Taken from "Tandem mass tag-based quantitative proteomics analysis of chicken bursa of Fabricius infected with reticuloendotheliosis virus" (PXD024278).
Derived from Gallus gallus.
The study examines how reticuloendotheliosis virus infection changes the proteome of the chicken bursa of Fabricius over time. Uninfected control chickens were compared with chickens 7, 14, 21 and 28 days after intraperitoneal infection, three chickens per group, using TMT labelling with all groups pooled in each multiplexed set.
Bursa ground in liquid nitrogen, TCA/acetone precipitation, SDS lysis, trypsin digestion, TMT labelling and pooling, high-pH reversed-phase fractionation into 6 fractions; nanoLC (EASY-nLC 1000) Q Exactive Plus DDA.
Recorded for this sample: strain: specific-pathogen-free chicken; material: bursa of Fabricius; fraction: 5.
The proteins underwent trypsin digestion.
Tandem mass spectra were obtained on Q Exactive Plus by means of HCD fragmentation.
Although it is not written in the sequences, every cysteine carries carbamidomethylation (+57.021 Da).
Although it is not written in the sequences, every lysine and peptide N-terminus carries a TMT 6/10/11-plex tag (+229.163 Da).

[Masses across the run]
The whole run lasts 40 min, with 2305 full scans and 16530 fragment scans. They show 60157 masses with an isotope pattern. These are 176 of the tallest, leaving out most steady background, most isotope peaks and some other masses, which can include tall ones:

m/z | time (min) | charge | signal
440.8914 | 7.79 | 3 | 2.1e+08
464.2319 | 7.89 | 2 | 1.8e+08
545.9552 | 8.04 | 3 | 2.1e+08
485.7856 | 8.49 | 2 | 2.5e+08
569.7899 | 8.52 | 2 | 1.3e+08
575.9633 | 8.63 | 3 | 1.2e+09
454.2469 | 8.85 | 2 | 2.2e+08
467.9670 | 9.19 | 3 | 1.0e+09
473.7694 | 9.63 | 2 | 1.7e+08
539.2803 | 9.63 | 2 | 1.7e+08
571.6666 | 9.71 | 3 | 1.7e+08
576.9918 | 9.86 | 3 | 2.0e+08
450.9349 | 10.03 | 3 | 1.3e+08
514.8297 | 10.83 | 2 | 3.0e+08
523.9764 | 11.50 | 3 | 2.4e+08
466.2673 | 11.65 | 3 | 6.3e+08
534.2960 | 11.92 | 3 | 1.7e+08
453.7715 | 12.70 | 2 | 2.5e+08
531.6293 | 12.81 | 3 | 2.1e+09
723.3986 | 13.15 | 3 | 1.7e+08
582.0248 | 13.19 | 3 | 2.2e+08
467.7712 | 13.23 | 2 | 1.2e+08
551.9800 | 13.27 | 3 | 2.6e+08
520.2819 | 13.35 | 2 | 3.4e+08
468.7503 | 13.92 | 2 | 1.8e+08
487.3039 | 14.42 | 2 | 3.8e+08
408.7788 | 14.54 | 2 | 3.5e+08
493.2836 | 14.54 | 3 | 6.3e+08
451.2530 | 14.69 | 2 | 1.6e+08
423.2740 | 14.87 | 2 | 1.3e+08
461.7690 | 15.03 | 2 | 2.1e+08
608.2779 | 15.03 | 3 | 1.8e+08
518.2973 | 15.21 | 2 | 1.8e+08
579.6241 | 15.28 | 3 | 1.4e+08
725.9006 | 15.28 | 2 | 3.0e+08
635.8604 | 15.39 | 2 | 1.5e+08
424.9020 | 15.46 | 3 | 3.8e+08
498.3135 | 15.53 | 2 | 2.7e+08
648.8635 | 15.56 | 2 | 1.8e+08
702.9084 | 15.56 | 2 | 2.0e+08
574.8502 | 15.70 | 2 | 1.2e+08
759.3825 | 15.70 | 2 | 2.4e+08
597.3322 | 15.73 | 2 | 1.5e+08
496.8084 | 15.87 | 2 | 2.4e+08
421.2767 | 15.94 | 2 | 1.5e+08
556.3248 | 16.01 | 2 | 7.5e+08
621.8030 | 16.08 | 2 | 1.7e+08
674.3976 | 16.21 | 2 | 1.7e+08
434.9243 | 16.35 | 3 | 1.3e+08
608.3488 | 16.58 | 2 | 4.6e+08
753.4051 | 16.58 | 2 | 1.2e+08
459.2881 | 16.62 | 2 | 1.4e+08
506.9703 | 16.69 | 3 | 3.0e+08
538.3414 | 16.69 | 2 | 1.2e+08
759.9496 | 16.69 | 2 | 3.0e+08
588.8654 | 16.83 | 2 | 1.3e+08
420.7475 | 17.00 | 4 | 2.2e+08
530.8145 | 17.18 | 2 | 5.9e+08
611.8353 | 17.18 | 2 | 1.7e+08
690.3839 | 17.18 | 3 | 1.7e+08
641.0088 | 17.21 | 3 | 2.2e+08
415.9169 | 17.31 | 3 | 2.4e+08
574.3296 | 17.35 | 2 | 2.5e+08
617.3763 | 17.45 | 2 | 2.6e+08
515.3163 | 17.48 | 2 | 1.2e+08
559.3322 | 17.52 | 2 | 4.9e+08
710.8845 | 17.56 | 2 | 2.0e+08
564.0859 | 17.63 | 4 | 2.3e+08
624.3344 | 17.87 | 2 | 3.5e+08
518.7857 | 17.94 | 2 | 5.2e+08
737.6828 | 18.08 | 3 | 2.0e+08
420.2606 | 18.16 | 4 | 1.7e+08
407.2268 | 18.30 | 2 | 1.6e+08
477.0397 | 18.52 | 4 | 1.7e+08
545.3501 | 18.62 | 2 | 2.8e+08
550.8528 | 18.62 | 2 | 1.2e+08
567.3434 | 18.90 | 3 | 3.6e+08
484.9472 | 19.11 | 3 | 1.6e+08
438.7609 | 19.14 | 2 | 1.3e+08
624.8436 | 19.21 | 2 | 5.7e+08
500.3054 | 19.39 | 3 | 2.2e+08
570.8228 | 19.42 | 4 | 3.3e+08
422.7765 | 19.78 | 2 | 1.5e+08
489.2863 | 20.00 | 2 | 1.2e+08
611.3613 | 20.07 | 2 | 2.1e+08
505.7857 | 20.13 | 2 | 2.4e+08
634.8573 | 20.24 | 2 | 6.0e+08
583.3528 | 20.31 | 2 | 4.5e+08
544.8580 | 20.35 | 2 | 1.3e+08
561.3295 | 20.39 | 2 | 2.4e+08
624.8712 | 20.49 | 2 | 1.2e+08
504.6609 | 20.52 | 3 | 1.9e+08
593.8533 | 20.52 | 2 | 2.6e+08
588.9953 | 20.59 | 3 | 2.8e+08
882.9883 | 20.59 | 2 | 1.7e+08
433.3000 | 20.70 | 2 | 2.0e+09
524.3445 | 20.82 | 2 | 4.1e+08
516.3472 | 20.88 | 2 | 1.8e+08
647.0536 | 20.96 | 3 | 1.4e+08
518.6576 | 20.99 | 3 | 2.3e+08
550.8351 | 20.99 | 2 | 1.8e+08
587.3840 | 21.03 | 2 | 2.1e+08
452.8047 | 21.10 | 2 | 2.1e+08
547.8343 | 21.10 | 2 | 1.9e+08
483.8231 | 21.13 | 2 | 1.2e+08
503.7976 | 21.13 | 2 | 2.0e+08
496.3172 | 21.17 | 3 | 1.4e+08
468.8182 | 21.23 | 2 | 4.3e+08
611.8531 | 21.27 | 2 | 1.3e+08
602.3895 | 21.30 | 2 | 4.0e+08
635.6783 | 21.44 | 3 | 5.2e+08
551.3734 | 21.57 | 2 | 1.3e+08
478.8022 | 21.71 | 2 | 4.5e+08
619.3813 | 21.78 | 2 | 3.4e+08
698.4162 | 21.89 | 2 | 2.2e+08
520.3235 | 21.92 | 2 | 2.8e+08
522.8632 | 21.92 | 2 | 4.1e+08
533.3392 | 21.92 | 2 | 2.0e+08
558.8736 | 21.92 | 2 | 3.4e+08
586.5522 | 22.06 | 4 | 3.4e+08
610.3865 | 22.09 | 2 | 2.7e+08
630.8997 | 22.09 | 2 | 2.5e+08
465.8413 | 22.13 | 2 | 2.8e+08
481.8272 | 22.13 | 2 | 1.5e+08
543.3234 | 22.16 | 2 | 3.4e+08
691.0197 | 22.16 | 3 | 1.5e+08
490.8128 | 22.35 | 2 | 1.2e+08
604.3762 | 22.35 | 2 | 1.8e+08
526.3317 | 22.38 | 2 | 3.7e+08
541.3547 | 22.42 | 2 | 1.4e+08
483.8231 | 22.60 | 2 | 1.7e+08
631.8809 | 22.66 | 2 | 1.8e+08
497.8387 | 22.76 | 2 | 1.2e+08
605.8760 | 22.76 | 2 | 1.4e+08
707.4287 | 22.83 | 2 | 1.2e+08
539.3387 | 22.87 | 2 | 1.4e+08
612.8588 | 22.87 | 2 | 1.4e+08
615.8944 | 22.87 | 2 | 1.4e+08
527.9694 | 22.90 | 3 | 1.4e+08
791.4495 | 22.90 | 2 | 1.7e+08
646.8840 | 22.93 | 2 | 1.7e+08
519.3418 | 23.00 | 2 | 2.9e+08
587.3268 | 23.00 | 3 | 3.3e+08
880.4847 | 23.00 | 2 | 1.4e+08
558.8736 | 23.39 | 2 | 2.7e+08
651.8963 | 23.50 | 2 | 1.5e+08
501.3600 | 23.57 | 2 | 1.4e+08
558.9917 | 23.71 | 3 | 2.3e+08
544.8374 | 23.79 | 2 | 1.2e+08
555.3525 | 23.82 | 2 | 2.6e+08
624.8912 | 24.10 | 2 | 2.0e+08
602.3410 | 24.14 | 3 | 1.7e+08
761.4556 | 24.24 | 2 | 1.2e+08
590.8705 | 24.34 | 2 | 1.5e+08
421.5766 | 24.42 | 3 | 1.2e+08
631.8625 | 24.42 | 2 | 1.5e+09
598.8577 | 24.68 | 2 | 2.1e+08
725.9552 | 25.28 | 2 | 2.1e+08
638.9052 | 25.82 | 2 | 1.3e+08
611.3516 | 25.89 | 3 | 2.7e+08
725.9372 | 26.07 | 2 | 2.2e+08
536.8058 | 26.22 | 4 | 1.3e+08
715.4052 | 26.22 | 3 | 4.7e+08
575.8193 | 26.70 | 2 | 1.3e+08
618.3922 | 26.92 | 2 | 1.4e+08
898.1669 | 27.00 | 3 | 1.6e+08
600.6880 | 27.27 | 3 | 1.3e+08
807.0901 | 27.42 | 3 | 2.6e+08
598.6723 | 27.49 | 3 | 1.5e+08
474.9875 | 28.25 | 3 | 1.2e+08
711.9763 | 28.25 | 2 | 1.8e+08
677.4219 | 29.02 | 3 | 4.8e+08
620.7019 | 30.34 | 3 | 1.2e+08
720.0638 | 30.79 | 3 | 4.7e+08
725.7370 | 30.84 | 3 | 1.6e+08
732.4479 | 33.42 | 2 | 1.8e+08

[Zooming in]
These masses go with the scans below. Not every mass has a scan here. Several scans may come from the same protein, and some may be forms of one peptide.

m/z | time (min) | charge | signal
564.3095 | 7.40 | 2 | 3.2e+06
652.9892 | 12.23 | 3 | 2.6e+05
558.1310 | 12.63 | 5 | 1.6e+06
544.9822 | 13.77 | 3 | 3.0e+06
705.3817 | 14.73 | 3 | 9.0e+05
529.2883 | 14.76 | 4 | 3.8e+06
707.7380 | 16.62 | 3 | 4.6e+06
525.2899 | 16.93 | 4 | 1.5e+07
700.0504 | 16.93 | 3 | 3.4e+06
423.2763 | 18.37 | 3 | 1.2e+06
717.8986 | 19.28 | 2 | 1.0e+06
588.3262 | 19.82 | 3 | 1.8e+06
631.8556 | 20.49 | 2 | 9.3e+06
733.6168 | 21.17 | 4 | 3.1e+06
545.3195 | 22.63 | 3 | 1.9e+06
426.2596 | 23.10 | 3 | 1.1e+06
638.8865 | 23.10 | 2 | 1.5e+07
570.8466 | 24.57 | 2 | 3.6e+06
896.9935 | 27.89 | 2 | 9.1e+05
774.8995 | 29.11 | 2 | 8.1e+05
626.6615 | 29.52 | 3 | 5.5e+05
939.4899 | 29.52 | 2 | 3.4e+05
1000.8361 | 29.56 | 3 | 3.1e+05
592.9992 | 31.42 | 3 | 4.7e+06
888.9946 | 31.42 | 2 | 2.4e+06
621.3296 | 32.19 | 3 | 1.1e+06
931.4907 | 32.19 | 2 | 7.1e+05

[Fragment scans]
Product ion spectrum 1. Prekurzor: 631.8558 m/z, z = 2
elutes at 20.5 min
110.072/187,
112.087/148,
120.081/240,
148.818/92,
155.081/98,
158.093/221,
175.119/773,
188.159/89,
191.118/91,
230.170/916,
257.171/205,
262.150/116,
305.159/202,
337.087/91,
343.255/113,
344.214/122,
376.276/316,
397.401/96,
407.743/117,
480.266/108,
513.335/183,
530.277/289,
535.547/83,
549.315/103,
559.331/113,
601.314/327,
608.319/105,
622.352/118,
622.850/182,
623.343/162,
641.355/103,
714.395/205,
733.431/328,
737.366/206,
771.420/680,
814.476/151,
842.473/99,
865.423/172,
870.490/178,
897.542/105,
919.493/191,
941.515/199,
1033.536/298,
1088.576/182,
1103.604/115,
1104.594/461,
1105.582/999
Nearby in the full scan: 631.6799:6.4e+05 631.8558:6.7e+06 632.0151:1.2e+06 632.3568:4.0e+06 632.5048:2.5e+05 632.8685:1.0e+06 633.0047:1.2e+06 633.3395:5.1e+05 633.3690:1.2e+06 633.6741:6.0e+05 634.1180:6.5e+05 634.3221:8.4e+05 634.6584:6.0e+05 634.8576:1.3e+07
Fragment matches: y1 175.119 | y5 549.315 | y7 733.431 | y9 919.493 | b1 344.214 | b3 530.277 | b4 601.314 | b5 714.395 | b6 771.420 | b7 870.490 | b8 941.515 | b9 1088.576 | y1-NH3 158.093 | y2-NH3 305.159 | prec-H2O++ 622.850 | prec-NH3++ 623.343 | imm R-NH3 112.087 | imm F 120.081 | intact tag 230.170
Top candidate: NGEALGVAFR, 99%
Source protein: Nuclear calmodulin-binding protein (URP, Q9YHD2)

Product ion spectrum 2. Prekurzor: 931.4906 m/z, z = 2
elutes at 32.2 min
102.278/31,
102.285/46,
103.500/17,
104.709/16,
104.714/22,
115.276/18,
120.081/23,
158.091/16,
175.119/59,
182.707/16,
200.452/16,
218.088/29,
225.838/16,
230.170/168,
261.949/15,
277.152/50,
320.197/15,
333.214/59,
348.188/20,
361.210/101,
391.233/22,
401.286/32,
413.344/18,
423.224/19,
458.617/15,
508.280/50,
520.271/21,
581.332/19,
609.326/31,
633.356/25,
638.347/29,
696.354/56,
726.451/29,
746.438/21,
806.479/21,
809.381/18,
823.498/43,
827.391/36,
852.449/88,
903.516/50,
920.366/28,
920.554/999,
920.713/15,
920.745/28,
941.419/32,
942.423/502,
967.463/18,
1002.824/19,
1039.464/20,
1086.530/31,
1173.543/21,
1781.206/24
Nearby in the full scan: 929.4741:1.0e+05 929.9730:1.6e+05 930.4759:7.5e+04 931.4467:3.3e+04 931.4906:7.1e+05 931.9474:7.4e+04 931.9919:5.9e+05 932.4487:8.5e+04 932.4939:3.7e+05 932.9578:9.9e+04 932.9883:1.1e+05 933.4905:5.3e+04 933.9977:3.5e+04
Fragment matches: y1 175.119 | y3 401.286 | y6 726.451 | y7 823.498 | y8 920.554 | b1 361.210 | b2 508.280 | b3 609.326 | b4 696.354 | b5 827.391 | b6 942.423 | b7 1039.464 | y1-NH3 158.091 | y7-NH3 806.479 | y8-NH3 903.516 | b5-H2O 809.381 | a1 333.214 | a3 581.332 | internal PPPV 391.233 | internal PPVE 423.224 | internal PPPVEL 633.356 | imm F 120.081 | intact tag 230.170
Top candidate: MFTSMDPPPVELIR, 99%
Source protein: Negative elongation factor complex member C/D (NELFCD, Q5ZIQ8)

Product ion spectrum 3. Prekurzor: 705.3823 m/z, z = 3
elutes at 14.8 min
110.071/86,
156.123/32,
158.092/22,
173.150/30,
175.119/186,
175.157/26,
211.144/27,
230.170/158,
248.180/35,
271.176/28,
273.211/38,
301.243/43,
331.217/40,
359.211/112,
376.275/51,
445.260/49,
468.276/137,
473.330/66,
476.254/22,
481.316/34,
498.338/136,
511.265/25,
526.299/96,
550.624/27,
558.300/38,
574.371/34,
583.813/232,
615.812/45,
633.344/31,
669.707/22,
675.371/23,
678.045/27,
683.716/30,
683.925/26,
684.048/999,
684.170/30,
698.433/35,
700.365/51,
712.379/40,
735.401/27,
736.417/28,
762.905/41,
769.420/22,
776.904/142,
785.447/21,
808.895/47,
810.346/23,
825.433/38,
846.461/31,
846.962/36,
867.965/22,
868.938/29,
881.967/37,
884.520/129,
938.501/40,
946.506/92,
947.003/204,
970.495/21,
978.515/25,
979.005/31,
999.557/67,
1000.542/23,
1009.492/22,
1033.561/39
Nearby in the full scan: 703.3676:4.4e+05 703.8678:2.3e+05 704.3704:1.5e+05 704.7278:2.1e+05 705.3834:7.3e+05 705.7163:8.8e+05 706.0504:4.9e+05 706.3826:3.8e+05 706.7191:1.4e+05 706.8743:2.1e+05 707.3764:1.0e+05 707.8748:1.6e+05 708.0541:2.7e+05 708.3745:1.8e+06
Fragment matches: y1 175.119 | y4 498.338 | y7 785.447 | y8 884.520 | y9 999.557 | y11++ 736.417 | b1 359.211 | b5++ 558.300 | b6++ 615.812 | b10++ 808.895 | y1-NH3 158.092 | y2-NH3 271.176 | y4-NH3 481.316 | a1 331.217 | a2 468.276 | prec-CH4SO+++ 684.048 | imm H 110.071 | intact tag 230.170
Top candidate: EHM(+15.99)KDDVTGEPLIR, 99%
Source protein: Adenylate kinase 2, mitochondrial (AK2, A0A8V0Z310)

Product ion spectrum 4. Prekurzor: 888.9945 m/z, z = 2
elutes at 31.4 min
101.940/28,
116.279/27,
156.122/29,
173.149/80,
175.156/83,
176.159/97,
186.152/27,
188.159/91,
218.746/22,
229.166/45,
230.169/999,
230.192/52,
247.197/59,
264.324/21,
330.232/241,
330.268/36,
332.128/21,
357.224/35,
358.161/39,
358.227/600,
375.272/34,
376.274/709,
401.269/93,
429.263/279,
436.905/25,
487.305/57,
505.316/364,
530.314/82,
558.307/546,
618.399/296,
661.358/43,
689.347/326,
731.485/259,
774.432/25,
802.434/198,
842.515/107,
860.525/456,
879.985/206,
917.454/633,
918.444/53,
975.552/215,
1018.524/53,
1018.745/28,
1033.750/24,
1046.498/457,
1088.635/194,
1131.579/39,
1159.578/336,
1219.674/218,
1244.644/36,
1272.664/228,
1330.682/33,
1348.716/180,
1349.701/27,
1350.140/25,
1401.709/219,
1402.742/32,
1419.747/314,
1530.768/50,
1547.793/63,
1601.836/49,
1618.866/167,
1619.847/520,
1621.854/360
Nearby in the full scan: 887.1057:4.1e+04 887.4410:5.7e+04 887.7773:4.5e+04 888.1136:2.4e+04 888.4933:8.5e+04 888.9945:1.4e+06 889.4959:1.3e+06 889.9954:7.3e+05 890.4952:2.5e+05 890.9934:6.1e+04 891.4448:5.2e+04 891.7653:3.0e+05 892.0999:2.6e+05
Fragment matches: y1 376.274 | y2 505.316 | y3 618.399 | y4 731.485 | y5 860.525 | y6 975.552 | y7 1088.635 | y8 1219.674 | y9 1348.716 | y10 1419.747 | b1 358.227 | b2 429.263 | b3 558.307 | b4 689.347 | b5 802.434 | b6 917.454 | b7 1046.498 | b8 1159.578 | b9 1272.664 | b10 1401.709 | y2-H2O 487.305 | y5-H2O 842.515 | a1 330.232 | a2 401.269 | a3 530.314 | a5 774.432 | prec-H2O++ 879.985 | internal AEM 332.128 | internal LDE 358.161 | intact tag 230.169
Top candidate: QAEMLDELLEK, 99%
Source protein: Adenylate kinase 2, mitochondrial (AK2, A0A8V0Z310)

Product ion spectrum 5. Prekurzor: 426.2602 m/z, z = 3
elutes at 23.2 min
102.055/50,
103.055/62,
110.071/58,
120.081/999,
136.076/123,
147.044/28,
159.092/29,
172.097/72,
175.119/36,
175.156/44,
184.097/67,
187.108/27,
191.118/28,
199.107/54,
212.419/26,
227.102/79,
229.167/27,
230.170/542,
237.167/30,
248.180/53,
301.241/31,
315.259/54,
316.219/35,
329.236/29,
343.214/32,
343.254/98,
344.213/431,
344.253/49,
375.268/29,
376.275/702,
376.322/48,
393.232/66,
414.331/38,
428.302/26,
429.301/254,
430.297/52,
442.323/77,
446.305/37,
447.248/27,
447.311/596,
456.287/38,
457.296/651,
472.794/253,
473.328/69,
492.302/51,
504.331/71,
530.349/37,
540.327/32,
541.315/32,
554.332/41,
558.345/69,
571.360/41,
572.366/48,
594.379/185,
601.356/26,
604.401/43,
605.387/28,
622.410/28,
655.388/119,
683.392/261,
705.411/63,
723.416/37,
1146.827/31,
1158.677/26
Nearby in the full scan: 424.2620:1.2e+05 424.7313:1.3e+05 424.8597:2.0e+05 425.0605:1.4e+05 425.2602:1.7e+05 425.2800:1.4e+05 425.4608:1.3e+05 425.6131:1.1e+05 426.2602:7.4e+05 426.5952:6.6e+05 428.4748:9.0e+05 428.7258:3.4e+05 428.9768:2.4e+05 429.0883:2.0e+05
Fragment matches: y1 376.275 | y2 447.311 | y3 594.379 | y4 723.416 | b1 344.213 | b2 457.296 | b4 683.392 | y4-H2O 705.411 | a1 316.219 | a2 429.301 | internal PE-CO 199.107 | internal PE 227.102 | imm E 102.055 | imm F 120.081 | intact tag 230.170
Top candidate: NLPEFAK, 99%
Source protein: Negative elongation factor complex member C/D (NELFCD, Q5ZIQ8)

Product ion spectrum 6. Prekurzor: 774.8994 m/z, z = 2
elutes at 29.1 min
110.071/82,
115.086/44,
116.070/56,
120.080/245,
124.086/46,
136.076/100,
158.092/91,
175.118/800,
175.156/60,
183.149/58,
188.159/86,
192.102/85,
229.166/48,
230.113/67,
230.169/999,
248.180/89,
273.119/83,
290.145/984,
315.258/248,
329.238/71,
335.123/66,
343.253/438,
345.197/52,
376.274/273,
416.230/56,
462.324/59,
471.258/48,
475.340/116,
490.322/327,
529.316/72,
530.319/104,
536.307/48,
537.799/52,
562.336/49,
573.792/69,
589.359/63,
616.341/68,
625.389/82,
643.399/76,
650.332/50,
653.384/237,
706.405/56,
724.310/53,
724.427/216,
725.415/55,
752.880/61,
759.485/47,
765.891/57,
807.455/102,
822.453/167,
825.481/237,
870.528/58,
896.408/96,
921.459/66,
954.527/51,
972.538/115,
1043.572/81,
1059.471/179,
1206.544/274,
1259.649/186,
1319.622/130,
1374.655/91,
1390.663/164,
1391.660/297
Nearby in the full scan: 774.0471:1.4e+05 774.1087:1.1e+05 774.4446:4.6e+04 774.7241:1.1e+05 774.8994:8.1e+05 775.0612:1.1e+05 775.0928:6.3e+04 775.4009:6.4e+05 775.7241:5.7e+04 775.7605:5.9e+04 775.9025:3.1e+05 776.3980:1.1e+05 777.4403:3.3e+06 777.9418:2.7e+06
Fragment matches: y1 175.118 | y2 290.145 | y8 896.408 | y9 1059.471 | y10 1206.544 | b1 343.253 | b2 490.322 | b3 653.384 | b4 724.427 | b6 972.538 | b7 1043.572 | b9 1259.649 | y1-NH3 158.092 | y2-NH3 273.119 | b4-H2O 706.405 | b5-H2O 807.455 | b6-H2O 954.527 | a1 315.258 | a2 462.324 | a3 625.389 | prec-H2O++ 765.891 | imm F 120.080 | imm Y 136.076 | intact tag 230.169
Top candidate: LFYATFATDDR, 99%
Source protein: Enoyl-CoA hydratase, mitochondrial (ECHS1, A0A8V0ZNU3)

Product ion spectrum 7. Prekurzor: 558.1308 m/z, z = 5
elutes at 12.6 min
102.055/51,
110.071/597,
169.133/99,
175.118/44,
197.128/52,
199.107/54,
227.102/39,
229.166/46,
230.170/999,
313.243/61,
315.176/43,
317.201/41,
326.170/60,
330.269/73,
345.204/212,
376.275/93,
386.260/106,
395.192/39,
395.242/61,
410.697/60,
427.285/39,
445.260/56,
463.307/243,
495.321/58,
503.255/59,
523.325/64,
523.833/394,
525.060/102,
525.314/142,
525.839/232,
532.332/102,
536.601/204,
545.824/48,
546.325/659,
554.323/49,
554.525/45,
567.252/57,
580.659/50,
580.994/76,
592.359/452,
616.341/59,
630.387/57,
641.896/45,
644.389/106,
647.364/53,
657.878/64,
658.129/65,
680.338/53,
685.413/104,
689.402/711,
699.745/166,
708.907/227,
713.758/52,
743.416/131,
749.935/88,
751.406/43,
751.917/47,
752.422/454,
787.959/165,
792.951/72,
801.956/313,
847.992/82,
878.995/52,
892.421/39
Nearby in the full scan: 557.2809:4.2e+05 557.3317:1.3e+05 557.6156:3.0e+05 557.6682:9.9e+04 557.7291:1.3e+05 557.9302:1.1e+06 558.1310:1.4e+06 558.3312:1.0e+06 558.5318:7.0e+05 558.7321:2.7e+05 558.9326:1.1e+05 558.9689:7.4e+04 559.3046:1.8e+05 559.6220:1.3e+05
Fragment matches: y1 376.275 | y2 463.307 | y4 689.402 | y4++ 345.204 | y5++ 523.833 | y6+++ 395.242 | y7++ 641.896 | y8++ 685.413 | y9++ 749.935 | y11++ 847.992 | y13+++ 713.758 | b1 317.201 | b2 445.260 | b6++ 546.325 | b8++ 644.389 | b9++ 708.907 | b10++ 752.422 | b11++ 801.956 | b12+++ 580.659 | b13+++ 699.745 | b10-H2O++ 743.416 | b11-H2O++ 792.951 | prec-H2O^5 554.323 | prec-NH3^5 554.525 | internal PV-CO 169.133 | internal PV 197.128 | internal PE-CO 199.107 | internal PE 227.102 | internal PVE 326.170 | internal HK 495.321 | imm E 102.055 | imm H 110.071 | intact tag 230.170 | b12+++ isotope 580.994
Top candidate: SQTTSKPVESVHKPESK with an M+1 precursor, 99%
Source protein: MICAL like 2 (MICALL2, A0A8V0ZAV0)

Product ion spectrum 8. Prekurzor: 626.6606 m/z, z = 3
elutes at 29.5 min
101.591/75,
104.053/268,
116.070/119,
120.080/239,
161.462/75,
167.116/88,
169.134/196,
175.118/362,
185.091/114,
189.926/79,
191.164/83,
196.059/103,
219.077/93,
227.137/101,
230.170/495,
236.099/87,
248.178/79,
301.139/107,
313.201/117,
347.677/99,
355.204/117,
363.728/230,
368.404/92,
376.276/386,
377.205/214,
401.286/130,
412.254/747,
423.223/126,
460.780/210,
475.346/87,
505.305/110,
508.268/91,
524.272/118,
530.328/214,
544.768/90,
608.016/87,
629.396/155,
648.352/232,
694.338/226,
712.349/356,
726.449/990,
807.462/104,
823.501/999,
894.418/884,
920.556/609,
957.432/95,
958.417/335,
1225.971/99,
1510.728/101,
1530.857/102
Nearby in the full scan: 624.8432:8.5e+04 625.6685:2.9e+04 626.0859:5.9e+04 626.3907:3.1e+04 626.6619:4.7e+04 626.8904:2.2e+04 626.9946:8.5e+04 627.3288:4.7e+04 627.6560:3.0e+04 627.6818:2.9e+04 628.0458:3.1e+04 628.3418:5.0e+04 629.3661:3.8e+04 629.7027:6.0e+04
Compared with scan 2, this peptide measures about 15.99 Da heavier. Recurring here: scan 2's y1, y3, y6, y7 and y8. Shifted by that mass: that scan's b1 to 377.205, b2 to 524.272, b4 to 712.349, b6 to 958.417.
Fragment matches: y1 175.118 | y3 401.286 | y4 530.328 | y5 629.396 | y6 726.449 | y6++ 363.728 | y7 823.501 | y7++ 412.254 | y8 920.556 | y8++ 460.780 | b1 377.205 | b2 524.272 | b4 712.349 | b6 958.417 | b4-CH4SO 648.352 | b4-H2O 694.338 | b6-CH4SO 894.418 | internal SM 219.077 | internal PPVE 423.223 | imm M 104.053 | imm F 120.080 | intact tag 230.170
Top candidate: M(+15.99)FTSMDPPPVELIR, 99%
Source protein: Negative elongation factor complex member C/D (NELFCD, Q5ZIQ8)

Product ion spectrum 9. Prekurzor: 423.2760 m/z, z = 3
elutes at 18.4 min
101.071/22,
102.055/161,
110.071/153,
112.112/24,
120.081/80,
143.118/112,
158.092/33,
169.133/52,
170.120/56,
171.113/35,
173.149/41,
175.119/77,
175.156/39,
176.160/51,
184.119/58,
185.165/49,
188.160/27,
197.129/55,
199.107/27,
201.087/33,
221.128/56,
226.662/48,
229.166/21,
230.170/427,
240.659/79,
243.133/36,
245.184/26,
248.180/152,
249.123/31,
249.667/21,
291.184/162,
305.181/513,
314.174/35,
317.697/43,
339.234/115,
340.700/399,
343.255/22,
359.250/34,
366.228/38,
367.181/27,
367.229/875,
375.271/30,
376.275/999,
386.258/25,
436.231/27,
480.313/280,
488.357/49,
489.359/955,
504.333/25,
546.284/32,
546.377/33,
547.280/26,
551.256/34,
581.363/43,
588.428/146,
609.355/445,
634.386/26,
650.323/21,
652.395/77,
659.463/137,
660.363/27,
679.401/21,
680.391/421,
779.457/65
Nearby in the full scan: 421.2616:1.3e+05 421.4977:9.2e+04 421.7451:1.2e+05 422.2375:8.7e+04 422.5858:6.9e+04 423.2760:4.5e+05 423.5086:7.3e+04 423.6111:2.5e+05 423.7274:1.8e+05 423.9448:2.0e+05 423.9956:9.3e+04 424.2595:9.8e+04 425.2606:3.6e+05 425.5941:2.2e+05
Fragment matches: y1 376.275 | y2 489.359 | y2++ 245.184 | y3 588.428 | y4 659.463 | b1 367.229 | b1++ 184.119 | b2 480.313 | b2++ 240.659 | b3 609.355 | b3++ 305.181 | b4 680.391 | b4++ 340.700 | b5 779.457 | y1-NH3 359.250 | a1 339.234 | a3 581.363 | a4 652.395 | internal AV-CO 143.118 | internal AV 171.113 | internal EA 201.087 | internal LE 243.133 | imm E 102.055 | imm H 110.071 | intact tag 230.170
Top candidate: HLEAVLK, 99%
Source protein: HAUS augmin like complex subunit 2 (HAUS2, A0A8V0ZB47)

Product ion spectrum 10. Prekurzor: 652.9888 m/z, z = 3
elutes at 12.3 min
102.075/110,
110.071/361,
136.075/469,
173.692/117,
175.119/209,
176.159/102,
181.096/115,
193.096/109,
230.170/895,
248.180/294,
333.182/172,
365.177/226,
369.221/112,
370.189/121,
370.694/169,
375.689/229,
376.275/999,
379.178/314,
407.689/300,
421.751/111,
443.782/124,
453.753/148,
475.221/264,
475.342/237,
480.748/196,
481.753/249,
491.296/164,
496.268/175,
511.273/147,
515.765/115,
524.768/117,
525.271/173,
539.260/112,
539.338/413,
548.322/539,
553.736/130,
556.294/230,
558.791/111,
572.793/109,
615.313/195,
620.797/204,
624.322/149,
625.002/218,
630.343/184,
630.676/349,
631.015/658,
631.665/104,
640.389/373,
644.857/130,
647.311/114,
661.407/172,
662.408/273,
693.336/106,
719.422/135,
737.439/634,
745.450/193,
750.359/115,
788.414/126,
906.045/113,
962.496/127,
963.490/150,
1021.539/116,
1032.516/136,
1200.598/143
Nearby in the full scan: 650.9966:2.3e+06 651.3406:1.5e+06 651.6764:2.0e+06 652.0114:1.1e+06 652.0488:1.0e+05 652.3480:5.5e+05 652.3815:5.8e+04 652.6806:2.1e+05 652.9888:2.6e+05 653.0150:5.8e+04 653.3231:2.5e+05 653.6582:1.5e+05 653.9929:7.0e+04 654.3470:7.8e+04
Fragment matches: y1 376.275 | y2 539.338 | y3 640.389 | y4 737.439 | y4++ 369.221 | y8 1200.598 | b4++ 379.178 | b5++ 407.689 | b7++ 553.736 | y4-H2O 719.422 | y6-NH3 963.490 | b3-CH4SO 556.294 | prec-NH3+++ 647.311 | imm H 110.071 | imm Y 136.075 | intact tag 230.170
Top candidate: M(+15.99)QN(+0.98)HGYENPTYK, 90% / M(+15.99)Q(+0.98)NHGYENPTYK, 10%
Positional isomers that this scan does not fully resolve.
Source protein: Nuclear factor related to kappa-B-binding protein (RCJMB04_31g4, Q5ZI18)

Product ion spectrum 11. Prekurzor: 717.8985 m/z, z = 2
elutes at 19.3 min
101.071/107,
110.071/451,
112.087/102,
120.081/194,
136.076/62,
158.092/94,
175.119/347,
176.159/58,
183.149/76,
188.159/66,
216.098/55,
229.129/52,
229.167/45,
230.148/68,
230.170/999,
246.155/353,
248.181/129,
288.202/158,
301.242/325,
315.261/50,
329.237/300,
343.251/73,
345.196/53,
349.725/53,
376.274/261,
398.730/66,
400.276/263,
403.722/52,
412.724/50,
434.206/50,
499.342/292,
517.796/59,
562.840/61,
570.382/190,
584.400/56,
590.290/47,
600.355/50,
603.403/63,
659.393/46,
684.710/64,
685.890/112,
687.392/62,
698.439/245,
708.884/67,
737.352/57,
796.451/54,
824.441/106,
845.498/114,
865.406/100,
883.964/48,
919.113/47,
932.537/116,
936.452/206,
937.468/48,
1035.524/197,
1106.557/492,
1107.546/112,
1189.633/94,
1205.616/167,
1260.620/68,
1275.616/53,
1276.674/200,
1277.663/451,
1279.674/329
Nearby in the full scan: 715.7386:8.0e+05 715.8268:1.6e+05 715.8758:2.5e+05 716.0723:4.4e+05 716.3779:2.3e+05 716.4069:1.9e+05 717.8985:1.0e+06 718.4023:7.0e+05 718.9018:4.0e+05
Fragment matches: y1 175.119 | y2 246.155 | y5 590.290 | y6 737.352 | y7 865.406 | y8 936.452 | y9 1035.524 | y10 1106.557 | b1 329.237 | b2 400.276 | b3 499.342 | b4 570.382 | b5 698.439 | b6 845.498 | b7 932.537 | b9 1189.633 | y1-NH3 158.092 | y2-NH3 229.129 | a1 301.242 | prec-H2O++ 708.884 | internal SQ 216.098 | internal AQFS 434.206 | imm Q 101.071 | imm R-NH3 112.087 | imm F 120.081 | intact tag 230.170
Top candidate: VAVAQFSQEAR, 99%
Source protein: Sal-like protein 1 (SALL1, A0A8V0ZX04)

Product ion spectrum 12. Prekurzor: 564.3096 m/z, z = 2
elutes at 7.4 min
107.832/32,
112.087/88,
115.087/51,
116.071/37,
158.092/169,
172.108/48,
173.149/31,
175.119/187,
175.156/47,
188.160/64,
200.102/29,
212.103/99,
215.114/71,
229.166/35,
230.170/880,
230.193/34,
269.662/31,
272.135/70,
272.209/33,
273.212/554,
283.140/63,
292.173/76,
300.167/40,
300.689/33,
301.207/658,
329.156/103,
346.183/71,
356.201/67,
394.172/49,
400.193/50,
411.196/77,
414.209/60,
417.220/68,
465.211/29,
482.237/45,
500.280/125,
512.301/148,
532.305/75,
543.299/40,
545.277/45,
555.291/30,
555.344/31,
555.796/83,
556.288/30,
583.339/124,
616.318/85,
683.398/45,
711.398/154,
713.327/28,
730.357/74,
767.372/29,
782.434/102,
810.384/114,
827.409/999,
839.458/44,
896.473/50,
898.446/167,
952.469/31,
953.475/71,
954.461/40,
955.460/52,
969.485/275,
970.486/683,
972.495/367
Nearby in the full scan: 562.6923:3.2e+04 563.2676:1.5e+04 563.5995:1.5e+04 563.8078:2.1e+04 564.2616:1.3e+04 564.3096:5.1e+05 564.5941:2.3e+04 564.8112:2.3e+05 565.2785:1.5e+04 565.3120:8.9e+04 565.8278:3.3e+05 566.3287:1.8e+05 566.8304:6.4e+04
Fragment matches: y1 175.119 | y4 346.183 | y5 417.220 | y6 545.277 | y7 616.318 | y8 730.357 | y9 827.409 | y9++ 414.209 | b1 301.207 | b3 512.301 | b4 583.339 | b5 711.398 | b6 782.434 | b7 839.458 | b8 896.473 | y1-NH3 158.092 | y2-NH3 215.114 | y3-NH3 272.135 | y4-NH3 329.156 | y5-NH3 400.193 | y8-NH3 713.327 | y9-NH3 810.384 | a1 273.212 | a4 555.344 | a5 683.398 | prec-NH3++ 555.796 | internal AQ-CO 172.108 | internal AQ 200.102 | internal PN 212.103 | internal PNA 283.140 | internal PNAQ 411.196 | internal PNAQA 482.237 | imm R-NH3 112.087 | intact tag 230.170
Top candidate: APNAQAGGGR, 99%
Source protein: Adenylate kinase 2, mitochondrial (AK2, A0A8V0Z310)

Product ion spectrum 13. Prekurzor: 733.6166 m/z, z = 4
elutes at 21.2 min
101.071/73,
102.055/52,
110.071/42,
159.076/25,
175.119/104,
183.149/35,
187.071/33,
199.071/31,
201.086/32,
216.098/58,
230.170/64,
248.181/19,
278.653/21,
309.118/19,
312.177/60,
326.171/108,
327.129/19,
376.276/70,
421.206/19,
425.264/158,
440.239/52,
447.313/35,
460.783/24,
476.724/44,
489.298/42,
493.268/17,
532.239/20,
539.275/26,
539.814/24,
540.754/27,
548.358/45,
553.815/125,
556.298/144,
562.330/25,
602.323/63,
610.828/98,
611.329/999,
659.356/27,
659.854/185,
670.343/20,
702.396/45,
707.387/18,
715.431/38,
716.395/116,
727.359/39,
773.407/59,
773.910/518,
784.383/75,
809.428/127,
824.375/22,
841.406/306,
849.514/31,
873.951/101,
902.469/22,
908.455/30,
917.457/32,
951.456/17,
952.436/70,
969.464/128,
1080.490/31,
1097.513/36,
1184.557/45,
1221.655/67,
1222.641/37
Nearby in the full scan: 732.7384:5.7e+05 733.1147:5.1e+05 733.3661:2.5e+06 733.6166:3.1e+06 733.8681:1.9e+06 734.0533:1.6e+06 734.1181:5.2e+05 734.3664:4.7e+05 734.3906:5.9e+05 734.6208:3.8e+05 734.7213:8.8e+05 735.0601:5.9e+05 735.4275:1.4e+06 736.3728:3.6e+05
Fragment matches: y1 175.119 | y2 312.177 | y4 556.298 | y4++ 278.653 | y5 670.343 | y6 727.359 | y7 784.383 | y8 841.406 | y8++ 421.206 | y9 969.464 | y10 1097.513 | y11 1184.557 | b3 849.514 | b3++ 425.264 | b4++ 460.783 | b5++ 489.298 | b6++ 553.815 | b7 1221.655 | b7++ 611.329 | b8++ 659.854 | b9++ 716.395 | b10++ 773.910 | b11++ 809.428 | b12++ 873.951 | b13++ 917.457 | y4-NH3 539.275 | y8-NH3 824.375 | y9-NH3 952.436 | y9-NH3++ 476.724 | y10-NH3 1080.490 | y10-NH3++ 540.754 | b7-H2O++ 602.323 | b9-H2O++ 707.387 | b13-H2O++ 908.455 | internal DA-CO 159.076 | internal DA 187.071 | internal AE 201.086 | internal SQ 216.098 | internal DPL 326.171 | imm Q 101.071 | imm E 102.055 | imm H 110.071 | intact tag 230.170
Top candidate: KFDAGEDPLDAESQQGGGNPFHR with an M+1 precursor, 99%
Source protein: DnaJ homolog subfamily C member 3 (DNAJC3, Q5ZI13)

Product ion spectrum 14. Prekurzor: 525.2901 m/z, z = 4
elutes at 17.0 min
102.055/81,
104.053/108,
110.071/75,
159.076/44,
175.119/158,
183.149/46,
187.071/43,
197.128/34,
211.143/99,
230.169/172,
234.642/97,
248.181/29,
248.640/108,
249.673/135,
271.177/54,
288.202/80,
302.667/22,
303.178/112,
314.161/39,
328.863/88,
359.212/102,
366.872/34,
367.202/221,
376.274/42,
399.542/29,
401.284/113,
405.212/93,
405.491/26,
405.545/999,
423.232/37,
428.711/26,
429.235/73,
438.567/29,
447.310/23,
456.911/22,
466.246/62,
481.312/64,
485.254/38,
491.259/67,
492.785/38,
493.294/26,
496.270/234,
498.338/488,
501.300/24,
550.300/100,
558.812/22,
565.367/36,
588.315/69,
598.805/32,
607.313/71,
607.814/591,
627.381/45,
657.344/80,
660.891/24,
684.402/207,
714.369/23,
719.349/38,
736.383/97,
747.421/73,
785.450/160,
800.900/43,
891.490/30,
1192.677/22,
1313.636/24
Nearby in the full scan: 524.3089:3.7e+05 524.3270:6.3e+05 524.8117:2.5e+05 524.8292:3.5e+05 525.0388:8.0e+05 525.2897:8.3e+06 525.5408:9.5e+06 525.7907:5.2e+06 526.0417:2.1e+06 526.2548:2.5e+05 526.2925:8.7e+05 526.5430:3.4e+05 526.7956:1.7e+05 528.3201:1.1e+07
Against scan 3, the neutral mass is about 15.99 Da lighter. Shared peaks include that scan's b1, y1, y4 and y7. Moved by the same mass, divided by the ion's charge: scan 3's b5++ to 550.300, b6++ to 607.814, b10++ to 800.900.
Fragment matches: y1 175.119 | y2 288.202 | y3 401.284 | y4 498.338 | y4++ 249.673 | y5 627.381 | y6 684.402 | y7 785.450 | b1 359.212 | b2 496.270 | b2++ 248.640 | b3++ 314.161 | b4++ 492.785 | b4+++ 328.863 | b5++ 550.300 | b5+++ 367.202 | b6++ 607.814 | b6+++ 405.545 | b7++ 657.344 | b7+++ 438.567 | b9++ 736.383 | b9+++ 491.259 | b10++ 800.900 | y2-NH3 271.177 | y4-NH3 481.312 | b6-H2O++ 598.805 | internal TG 159.076 | internal PL-CO 183.149 | internal GE 187.071 | internal PL 211.143 | internal KDD 588.315 | imm E 102.055 | imm M 104.053 | imm H 110.071 | intact tag 230.169
Top candidate: EHMKDDVTGEPLIR, 99%
Source protein: Adenylate kinase 2, mitochondrial (AK2, A0A8V0Z310)

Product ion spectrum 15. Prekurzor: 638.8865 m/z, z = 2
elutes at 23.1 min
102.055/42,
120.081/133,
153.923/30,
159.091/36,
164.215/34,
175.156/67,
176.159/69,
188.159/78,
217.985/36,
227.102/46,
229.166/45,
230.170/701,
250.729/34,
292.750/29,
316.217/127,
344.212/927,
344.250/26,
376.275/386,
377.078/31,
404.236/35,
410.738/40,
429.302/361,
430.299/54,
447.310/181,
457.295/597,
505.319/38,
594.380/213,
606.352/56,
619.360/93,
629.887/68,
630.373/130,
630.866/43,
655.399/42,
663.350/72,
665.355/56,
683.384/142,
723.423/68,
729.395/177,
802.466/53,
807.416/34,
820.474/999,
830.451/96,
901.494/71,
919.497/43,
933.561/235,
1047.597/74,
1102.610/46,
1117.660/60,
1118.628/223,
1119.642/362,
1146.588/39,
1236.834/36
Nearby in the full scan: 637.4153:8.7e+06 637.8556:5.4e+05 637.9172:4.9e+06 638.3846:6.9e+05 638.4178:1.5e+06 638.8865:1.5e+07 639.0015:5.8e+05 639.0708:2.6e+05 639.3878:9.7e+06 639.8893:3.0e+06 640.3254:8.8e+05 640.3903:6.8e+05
The same neutral mass as scan 5, in a different charge state and at about the same time. Recurring here: scan 5's b1, b2, b4, y1, y2, y3 and y4.
Fragment matches: y1 376.275 | y2 447.310 | y3 594.380 | y4 723.423 | y5 820.474 | y5++ 410.738 | y6 933.561 | b1 344.212 | b2 457.295 | b4 683.384 | b5 830.451 | b6 901.494 | y5-H2O 802.466 | a1 316.217 | a2 429.302 | a4 655.399 | prec-H2O++ 629.887 | prec-NH3++ 630.373 | internal PE 227.102 | imm E 102.055 | imm F 120.081 | intact tag 230.170
Top candidate: NLPEFAK, 99%
Source protein: Negative elongation factor complex member C/D (NELFCD, Q5ZIQ8)

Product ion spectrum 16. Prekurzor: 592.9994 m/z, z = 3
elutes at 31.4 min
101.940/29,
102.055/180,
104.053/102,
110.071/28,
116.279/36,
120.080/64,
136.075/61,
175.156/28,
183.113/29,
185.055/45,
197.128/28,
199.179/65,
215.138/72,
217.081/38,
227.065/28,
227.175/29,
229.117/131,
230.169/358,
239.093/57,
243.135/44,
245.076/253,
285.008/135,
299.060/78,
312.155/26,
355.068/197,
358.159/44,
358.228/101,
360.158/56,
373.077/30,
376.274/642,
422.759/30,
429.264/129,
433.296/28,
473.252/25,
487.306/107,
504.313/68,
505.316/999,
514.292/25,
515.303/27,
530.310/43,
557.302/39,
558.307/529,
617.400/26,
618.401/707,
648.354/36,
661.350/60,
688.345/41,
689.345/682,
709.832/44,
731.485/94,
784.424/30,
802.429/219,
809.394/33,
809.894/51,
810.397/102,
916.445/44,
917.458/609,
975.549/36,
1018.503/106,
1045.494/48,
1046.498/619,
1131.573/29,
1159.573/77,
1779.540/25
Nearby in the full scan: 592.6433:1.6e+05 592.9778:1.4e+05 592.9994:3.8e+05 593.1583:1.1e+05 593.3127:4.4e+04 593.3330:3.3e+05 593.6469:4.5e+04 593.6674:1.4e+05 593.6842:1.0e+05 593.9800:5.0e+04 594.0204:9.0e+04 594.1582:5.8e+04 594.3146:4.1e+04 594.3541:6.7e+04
Same neutral mass as scan 4, at another charge and at about the same time. The peaks in common include that scan's b6, b7, b8, y1, y2, y3, y4 and y6.
Fragment matches: y1 376.274 | y2 505.316 | y3 618.401 | y4 731.485 | y6 975.549 | b1 358.228 | b2 429.264 | b3 558.307 | b4 689.345 | b5 802.429 | b6 917.458 | b7 1046.498 | b8 1159.573 | y2-H2O 487.306 | b5-H2O 784.424 | a3 530.310 | a4 661.350 | a7 1018.503 | internal LL-CO 199.179 | internal EL-CO 215.138 | internal DE-CO 217.081 | internal DE-H2O 227.065 | internal LL 227.175 | internal LD 229.117 | internal EL 243.135 | internal DE 245.076 | internal LDE 358.159 | internal MLD 360.158 | imm E 102.055 | imm M 104.053 | intact tag 230.169
Top candidate: QAEMLDELLEK, 99%
Source protein: Adenylate kinase 2, mitochondrial (AK2, A0A8V0Z310)

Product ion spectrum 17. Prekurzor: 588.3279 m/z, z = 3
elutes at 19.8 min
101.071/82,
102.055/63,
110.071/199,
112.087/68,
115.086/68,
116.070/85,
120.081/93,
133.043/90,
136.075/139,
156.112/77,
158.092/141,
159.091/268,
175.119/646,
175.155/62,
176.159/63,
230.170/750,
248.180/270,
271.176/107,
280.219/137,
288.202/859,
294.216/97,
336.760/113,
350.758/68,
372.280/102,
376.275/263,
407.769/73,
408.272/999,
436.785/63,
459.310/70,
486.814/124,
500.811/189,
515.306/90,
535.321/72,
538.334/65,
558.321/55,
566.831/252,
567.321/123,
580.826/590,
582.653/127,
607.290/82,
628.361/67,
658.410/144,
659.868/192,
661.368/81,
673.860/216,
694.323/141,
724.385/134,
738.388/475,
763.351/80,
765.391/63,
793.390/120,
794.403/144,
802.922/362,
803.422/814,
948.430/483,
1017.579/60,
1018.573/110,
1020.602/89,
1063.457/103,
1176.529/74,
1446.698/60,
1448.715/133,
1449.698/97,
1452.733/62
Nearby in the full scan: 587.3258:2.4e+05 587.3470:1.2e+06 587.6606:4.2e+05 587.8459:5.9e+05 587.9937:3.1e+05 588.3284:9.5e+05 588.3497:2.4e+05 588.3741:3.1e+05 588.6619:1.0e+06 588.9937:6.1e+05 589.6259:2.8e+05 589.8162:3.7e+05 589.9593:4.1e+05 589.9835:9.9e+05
Fragment matches: y1 175.119 | y2 288.202 | y5 763.351 | y7 948.430 | y8 1063.457 | b1++ 294.216 | b2++ 350.758 | b3++ 408.272 | b4++ 436.785 | b5++ 500.811 | b6++ 580.826 | b7++ 673.860 | b8++ 738.388 | y1-NH3 158.092 | y2-NH3 271.176 | prec-NH3+++ 582.653 | imm Q 101.071 | imm E 102.055 | imm R-NH3 112.087 | imm C(cam) 133.043 | imm W 159.091 | intact tag 230.170
Top candidate: KLDGQCWEIR, 99%
Source protein: Complement C8 gamma chain (C8G, A0A8V1AKH4)

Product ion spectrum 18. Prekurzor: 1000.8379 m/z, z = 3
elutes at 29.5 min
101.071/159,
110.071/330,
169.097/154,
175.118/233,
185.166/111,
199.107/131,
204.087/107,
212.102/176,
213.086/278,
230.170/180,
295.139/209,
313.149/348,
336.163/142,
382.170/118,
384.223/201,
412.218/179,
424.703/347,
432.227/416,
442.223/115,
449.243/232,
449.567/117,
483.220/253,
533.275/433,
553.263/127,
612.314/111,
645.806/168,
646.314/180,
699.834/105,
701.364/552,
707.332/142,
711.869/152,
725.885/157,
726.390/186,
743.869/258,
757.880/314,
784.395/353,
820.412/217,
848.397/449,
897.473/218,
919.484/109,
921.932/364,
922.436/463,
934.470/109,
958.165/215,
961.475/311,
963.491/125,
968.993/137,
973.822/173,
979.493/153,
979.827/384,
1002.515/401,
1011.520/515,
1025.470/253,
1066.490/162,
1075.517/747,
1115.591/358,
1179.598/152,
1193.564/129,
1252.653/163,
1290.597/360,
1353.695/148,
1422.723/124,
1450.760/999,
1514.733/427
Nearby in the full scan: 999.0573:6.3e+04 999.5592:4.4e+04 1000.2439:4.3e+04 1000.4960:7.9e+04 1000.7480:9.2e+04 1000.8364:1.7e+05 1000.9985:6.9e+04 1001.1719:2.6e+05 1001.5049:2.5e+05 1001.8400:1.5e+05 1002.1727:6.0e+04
Fragment matches: y1 175.118 | y5 707.332 | y6 820.412 | y7 919.484 | y9 1179.598 | y12++ 757.880 | y16++ 963.491 | b2 432.227 | b3 533.275 | b5 701.364 | b6 848.397 | b7 961.475 | b8 1075.517 | y8-CH4SO 1002.515 | y10-CH4SO 1252.653 | y12-CH4SO 1450.760 | y12-CH4SO++ 725.885 | b4-H2O 612.314 | b6-CH4SO 784.395 | b8-CH4SO 1011.520 | internal NPT-H2O 295.139 | internal NPT 313.149 | internal PTH 336.163 | internal PTNV 412.218 | imm H 110.071 | intact tag 230.170 | y12-CH4SO++ isotope 726.390
Top candidate: SDTPAM(+15.99)LNPTNVPTHLM(+15.99)VLCCVLR, 99%
Source protein: Family with sequence similarity 120 member C (FAM120C, A0A8V1AA09)

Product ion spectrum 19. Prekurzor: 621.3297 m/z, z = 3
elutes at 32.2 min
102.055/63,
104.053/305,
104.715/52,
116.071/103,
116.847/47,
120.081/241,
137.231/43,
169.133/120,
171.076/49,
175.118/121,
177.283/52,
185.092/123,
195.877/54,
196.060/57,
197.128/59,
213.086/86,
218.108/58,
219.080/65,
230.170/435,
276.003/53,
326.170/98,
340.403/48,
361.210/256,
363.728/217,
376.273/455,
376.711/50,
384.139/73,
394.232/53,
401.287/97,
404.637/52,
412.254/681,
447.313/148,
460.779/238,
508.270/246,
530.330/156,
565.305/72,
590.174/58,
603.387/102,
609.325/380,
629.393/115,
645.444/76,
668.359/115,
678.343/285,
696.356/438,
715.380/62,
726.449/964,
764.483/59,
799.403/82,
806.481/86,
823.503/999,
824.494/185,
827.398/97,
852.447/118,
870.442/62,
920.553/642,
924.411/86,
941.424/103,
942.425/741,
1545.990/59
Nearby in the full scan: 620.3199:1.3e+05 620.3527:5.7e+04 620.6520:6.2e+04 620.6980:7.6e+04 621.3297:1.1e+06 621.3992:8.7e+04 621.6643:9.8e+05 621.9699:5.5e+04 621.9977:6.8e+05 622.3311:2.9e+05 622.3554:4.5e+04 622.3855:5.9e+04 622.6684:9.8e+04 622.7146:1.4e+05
The same neutral mass as scan 2, in a different charge state and at about the same time. Recurring here: that scan's b4, b5, b6, y1, y3, y6, y7 and y8.
Fragment matches: y1 175.118 | y3 401.287 | y4 530.330 | y5 629.393 | y6 726.449 | y6++ 363.728 | y7 823.503 | y7++ 412.254 | y8 920.553 | y8++ 460.779 | b1 361.210 | b3 609.325 | b4 696.356 | b5 827.398 | b6 942.425 | y7-NH3 806.481 | b4-H2O 678.343 | b6-H2O 924.411 | a4 668.359 | a5 799.403 | internal PV-CO 169.133 | internal DP-CO 185.092 | internal PV 197.128 | internal DP 213.086 | internal SM 219.080 | internal PVE 326.170 | imm E 102.055 | imm M 104.053 | imm F 120.081 | intact tag 230.170
Top candidate: MFTSMDPPPVELIR, 99%
Source protein: Negative elongation factor complex member C/D (NELFCD, Q5ZIQ8)

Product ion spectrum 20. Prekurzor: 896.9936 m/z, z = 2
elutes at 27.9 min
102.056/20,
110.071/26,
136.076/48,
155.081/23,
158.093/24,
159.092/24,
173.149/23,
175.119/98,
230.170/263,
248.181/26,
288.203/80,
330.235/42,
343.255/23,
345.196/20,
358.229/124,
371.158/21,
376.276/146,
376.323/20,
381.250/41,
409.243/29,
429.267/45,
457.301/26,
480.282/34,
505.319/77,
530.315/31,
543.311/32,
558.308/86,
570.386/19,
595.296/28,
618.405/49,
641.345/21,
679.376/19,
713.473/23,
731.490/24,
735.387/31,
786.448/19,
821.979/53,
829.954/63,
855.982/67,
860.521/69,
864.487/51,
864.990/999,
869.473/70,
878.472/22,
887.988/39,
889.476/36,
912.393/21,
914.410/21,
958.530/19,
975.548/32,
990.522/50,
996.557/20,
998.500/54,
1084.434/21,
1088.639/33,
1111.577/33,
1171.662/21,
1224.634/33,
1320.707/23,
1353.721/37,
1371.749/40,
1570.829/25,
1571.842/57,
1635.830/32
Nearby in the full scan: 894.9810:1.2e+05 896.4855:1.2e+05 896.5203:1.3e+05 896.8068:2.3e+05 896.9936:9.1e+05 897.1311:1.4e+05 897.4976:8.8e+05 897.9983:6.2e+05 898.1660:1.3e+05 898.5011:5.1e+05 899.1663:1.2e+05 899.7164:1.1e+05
Against scan 16, this peptide measures about 16.00 Da heavier. The peaks in common include scan 16's b1, b2, b3, y1, y2, y3, y4 and y6.
Fragment matches: y1 376.276 | y2 505.319 | y3 618.405 | y4 731.490 | y5 860.521 | y6 975.548 | y7 1088.639 | b1 358.229 | b2 429.267 | b3 558.308 | y4-H2O 713.473 | y6-NH3 958.530 | y10-CH4SO 1371.749 | b4-CH4SO 641.345 | b7-CH4SO 998.500 | b8-CH4SO 1111.577 | a1 330.235 | a3 530.315 | prec-CH4SO++ 864.990 | prec-H2O++ 887.988 | imm E 102.056 | intact tag 230.170
Top candidate: QAEM(+15.99)LDELLEK, 99%
Source protein: Adenylate kinase 2, mitochondrial (AK2, A0A8V0Z310)

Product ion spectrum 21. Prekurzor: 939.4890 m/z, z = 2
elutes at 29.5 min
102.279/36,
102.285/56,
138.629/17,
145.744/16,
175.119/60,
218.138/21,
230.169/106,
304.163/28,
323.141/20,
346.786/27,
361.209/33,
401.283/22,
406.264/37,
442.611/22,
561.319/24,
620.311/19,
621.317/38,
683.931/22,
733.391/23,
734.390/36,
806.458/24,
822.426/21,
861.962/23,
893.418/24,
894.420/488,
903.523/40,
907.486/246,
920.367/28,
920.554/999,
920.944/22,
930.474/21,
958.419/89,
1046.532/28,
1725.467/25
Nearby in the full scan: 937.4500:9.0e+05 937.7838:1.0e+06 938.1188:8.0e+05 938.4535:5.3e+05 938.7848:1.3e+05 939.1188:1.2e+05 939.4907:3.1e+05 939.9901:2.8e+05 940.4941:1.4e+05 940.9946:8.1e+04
The same neutral mass as scan 8, in a different charge state and at about the same time. A modification may sit on another residue here, which would move the fragments between the two sites. The peaks in common include that scan's b6, y1, y3 and y8.
Fragment matches: y1 175.119 | y3 401.283 | y8 920.554 | b1 361.209 | b6 958.419 | y8-NH3 903.523 | b6-CH4SO 894.420 | prec-CH4SO++ 907.486 | prec-H2O++ 930.474 | intact tag 230.169
Top candidate: MFTSM(+15.99)DPPPVELIR, 85% / M(+15.99)FTSMDPPPVELIR, 5%
Positional isomers that this scan does not fully resolve.
Source protein: Negative elongation factor complex member C/D (NELFCD, Q5ZIQ8)

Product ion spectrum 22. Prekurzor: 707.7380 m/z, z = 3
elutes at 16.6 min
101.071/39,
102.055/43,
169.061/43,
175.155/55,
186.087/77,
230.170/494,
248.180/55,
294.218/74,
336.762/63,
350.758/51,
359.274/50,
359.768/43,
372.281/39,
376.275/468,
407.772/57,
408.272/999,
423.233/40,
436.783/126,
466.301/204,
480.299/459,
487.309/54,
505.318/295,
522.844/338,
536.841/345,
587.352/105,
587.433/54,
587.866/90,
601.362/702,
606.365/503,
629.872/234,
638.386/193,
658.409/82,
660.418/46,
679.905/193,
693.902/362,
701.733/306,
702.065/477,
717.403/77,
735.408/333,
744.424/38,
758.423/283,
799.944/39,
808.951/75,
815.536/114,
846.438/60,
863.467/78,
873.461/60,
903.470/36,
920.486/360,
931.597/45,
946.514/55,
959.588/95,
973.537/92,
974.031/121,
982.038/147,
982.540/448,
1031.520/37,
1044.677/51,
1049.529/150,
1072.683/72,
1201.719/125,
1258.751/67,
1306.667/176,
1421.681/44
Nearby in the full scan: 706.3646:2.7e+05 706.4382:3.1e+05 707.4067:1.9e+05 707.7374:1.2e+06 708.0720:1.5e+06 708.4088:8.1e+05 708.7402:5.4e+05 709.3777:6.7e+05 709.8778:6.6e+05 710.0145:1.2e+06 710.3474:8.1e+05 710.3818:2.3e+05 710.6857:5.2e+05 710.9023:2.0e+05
Fragment matches: y1 376.275 | y2 505.318 | y3 606.365 | y4 735.408 | y5 863.467 | y6 920.486 | y7 1049.529 | y10 1306.667 | y11 1421.681 | b1++ 294.218 | b2++ 350.758 | b3 815.536 | b3++ 408.272 | b4++ 436.783 | b5 959.588 | b5++ 480.299 | b6 1072.683 | b6++ 536.841 | b7 1201.719 | b7++ 601.362 | b8++ 629.872 | b9++ 693.902 | b10++ 758.423 | b11++ 808.951 | b12++ 873.461 | y2-H2O 487.309 | y4-H2O 717.403 | y5-NH3 846.438 | y5-H2O++ 423.233 | y7-H2O 1031.520 | b11-H2O++ 799.944 | a5 931.597 | a6 1044.677 | prec-H2O+++ 701.733 | prec-NH3+++ 702.065 | internal GQ 186.087 | imm Q 101.071 | imm E 102.055 | intact tag 230.170
Top candidate: KLDGSLEGQETEK, 99%
Source protein: MICAL like 2 (MICALL2, A0A8V0ZAV0)

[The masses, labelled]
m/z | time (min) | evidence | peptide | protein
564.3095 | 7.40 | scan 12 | APNAQAGGGR | AK2
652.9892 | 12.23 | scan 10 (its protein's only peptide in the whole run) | M(+15.99)QN(+0.98)HGYENPTYK (site uncertain) | Nuclear factor related to kappa-B-binding protein (Q5ZI18) (rests on one peptide)
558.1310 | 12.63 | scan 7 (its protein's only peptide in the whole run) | SQTTSKPVESVHKPESK with an M+1 precursor | MICALL2 (rests on one peptide)
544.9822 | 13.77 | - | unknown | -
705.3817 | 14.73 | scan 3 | EHM(+15.99)KDDVTGEPLIR | AK2
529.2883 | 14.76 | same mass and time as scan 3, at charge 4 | EHM(+15.99)KDDVTGEPLIR | AK2
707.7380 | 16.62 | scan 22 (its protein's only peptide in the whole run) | KLDGSLEGQETEK | MICALL2 (rests on one peptide)
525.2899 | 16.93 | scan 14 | EHMKDDVTGEPLIR | AK2
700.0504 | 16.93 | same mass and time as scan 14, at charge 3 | EHMKDDVTGEPLIR | AK2
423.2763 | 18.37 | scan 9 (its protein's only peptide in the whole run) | HLEAVLK | HAUS2 (rests on one peptide)
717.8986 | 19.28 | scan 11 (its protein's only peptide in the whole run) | VAVAQFSQEAR | SALL1 (rests on one peptide)
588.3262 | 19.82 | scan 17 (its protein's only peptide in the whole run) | KLDGQCWEIR | C8G (rests on one peptide)
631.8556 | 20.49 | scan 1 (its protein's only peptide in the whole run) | NGEALGVAFR | URP (rests on one peptide)
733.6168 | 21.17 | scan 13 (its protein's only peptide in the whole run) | KFDAGEDPLDAESQQGGGNPFHR with an M+1 precursor | DNAJC3 (rests on one peptide)
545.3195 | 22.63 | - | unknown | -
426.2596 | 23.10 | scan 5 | NLPEFAK | NELFCD
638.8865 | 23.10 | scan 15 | NLPEFAK | NELFCD
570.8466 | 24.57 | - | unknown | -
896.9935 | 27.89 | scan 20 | QAEM(+15.99)LDELLEK | AK2
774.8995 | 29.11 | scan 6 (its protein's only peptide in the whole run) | LFYATFATDDR | ECHS1 (rests on one peptide)
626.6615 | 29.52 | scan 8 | M(+15.99)FTSMDPPPVELIR | NELFCD
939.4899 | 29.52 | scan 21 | MFTSM(+15.99)DPPPVELIR (site uncertain) | NELFCD
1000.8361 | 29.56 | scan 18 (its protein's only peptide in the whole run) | SDTPAM(+15.99)LNPTNVPTHLM(+15.99)VLCCVLR | FAM120C (rests on one peptide)
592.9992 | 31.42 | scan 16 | QAEMLDELLEK | AK2
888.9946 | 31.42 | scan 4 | QAEMLDELLEK | AK2
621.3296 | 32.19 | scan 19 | MFTSMDPPPVELIR | NELFCD
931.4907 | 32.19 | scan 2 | MFTSMDPPPVELIR | NELFCD

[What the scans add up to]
- Scans 2, 5, 8, 15, 19 and 21: 2 peptides of Negative elongation factor complex member C/D (NELFCD, Q5ZIQ8). These scans cover residues 216-222 and 309-322 of its 583 residues.
- Scans 3, 4, 12, 14, 16 and 20: 3 peptides of Adenylate kinase 2, mitochondrial (AK2, A0A8V0Z310). These scans cover residues 2-11, 114-124 and 168-181 of its 246 residues.
- Scans 7 and 22: 2 peptides of MICAL like 2 (MICALL2, A0A8V0ZAV0). These scans cover residues 468-484 and 769-781 of its 798 residues.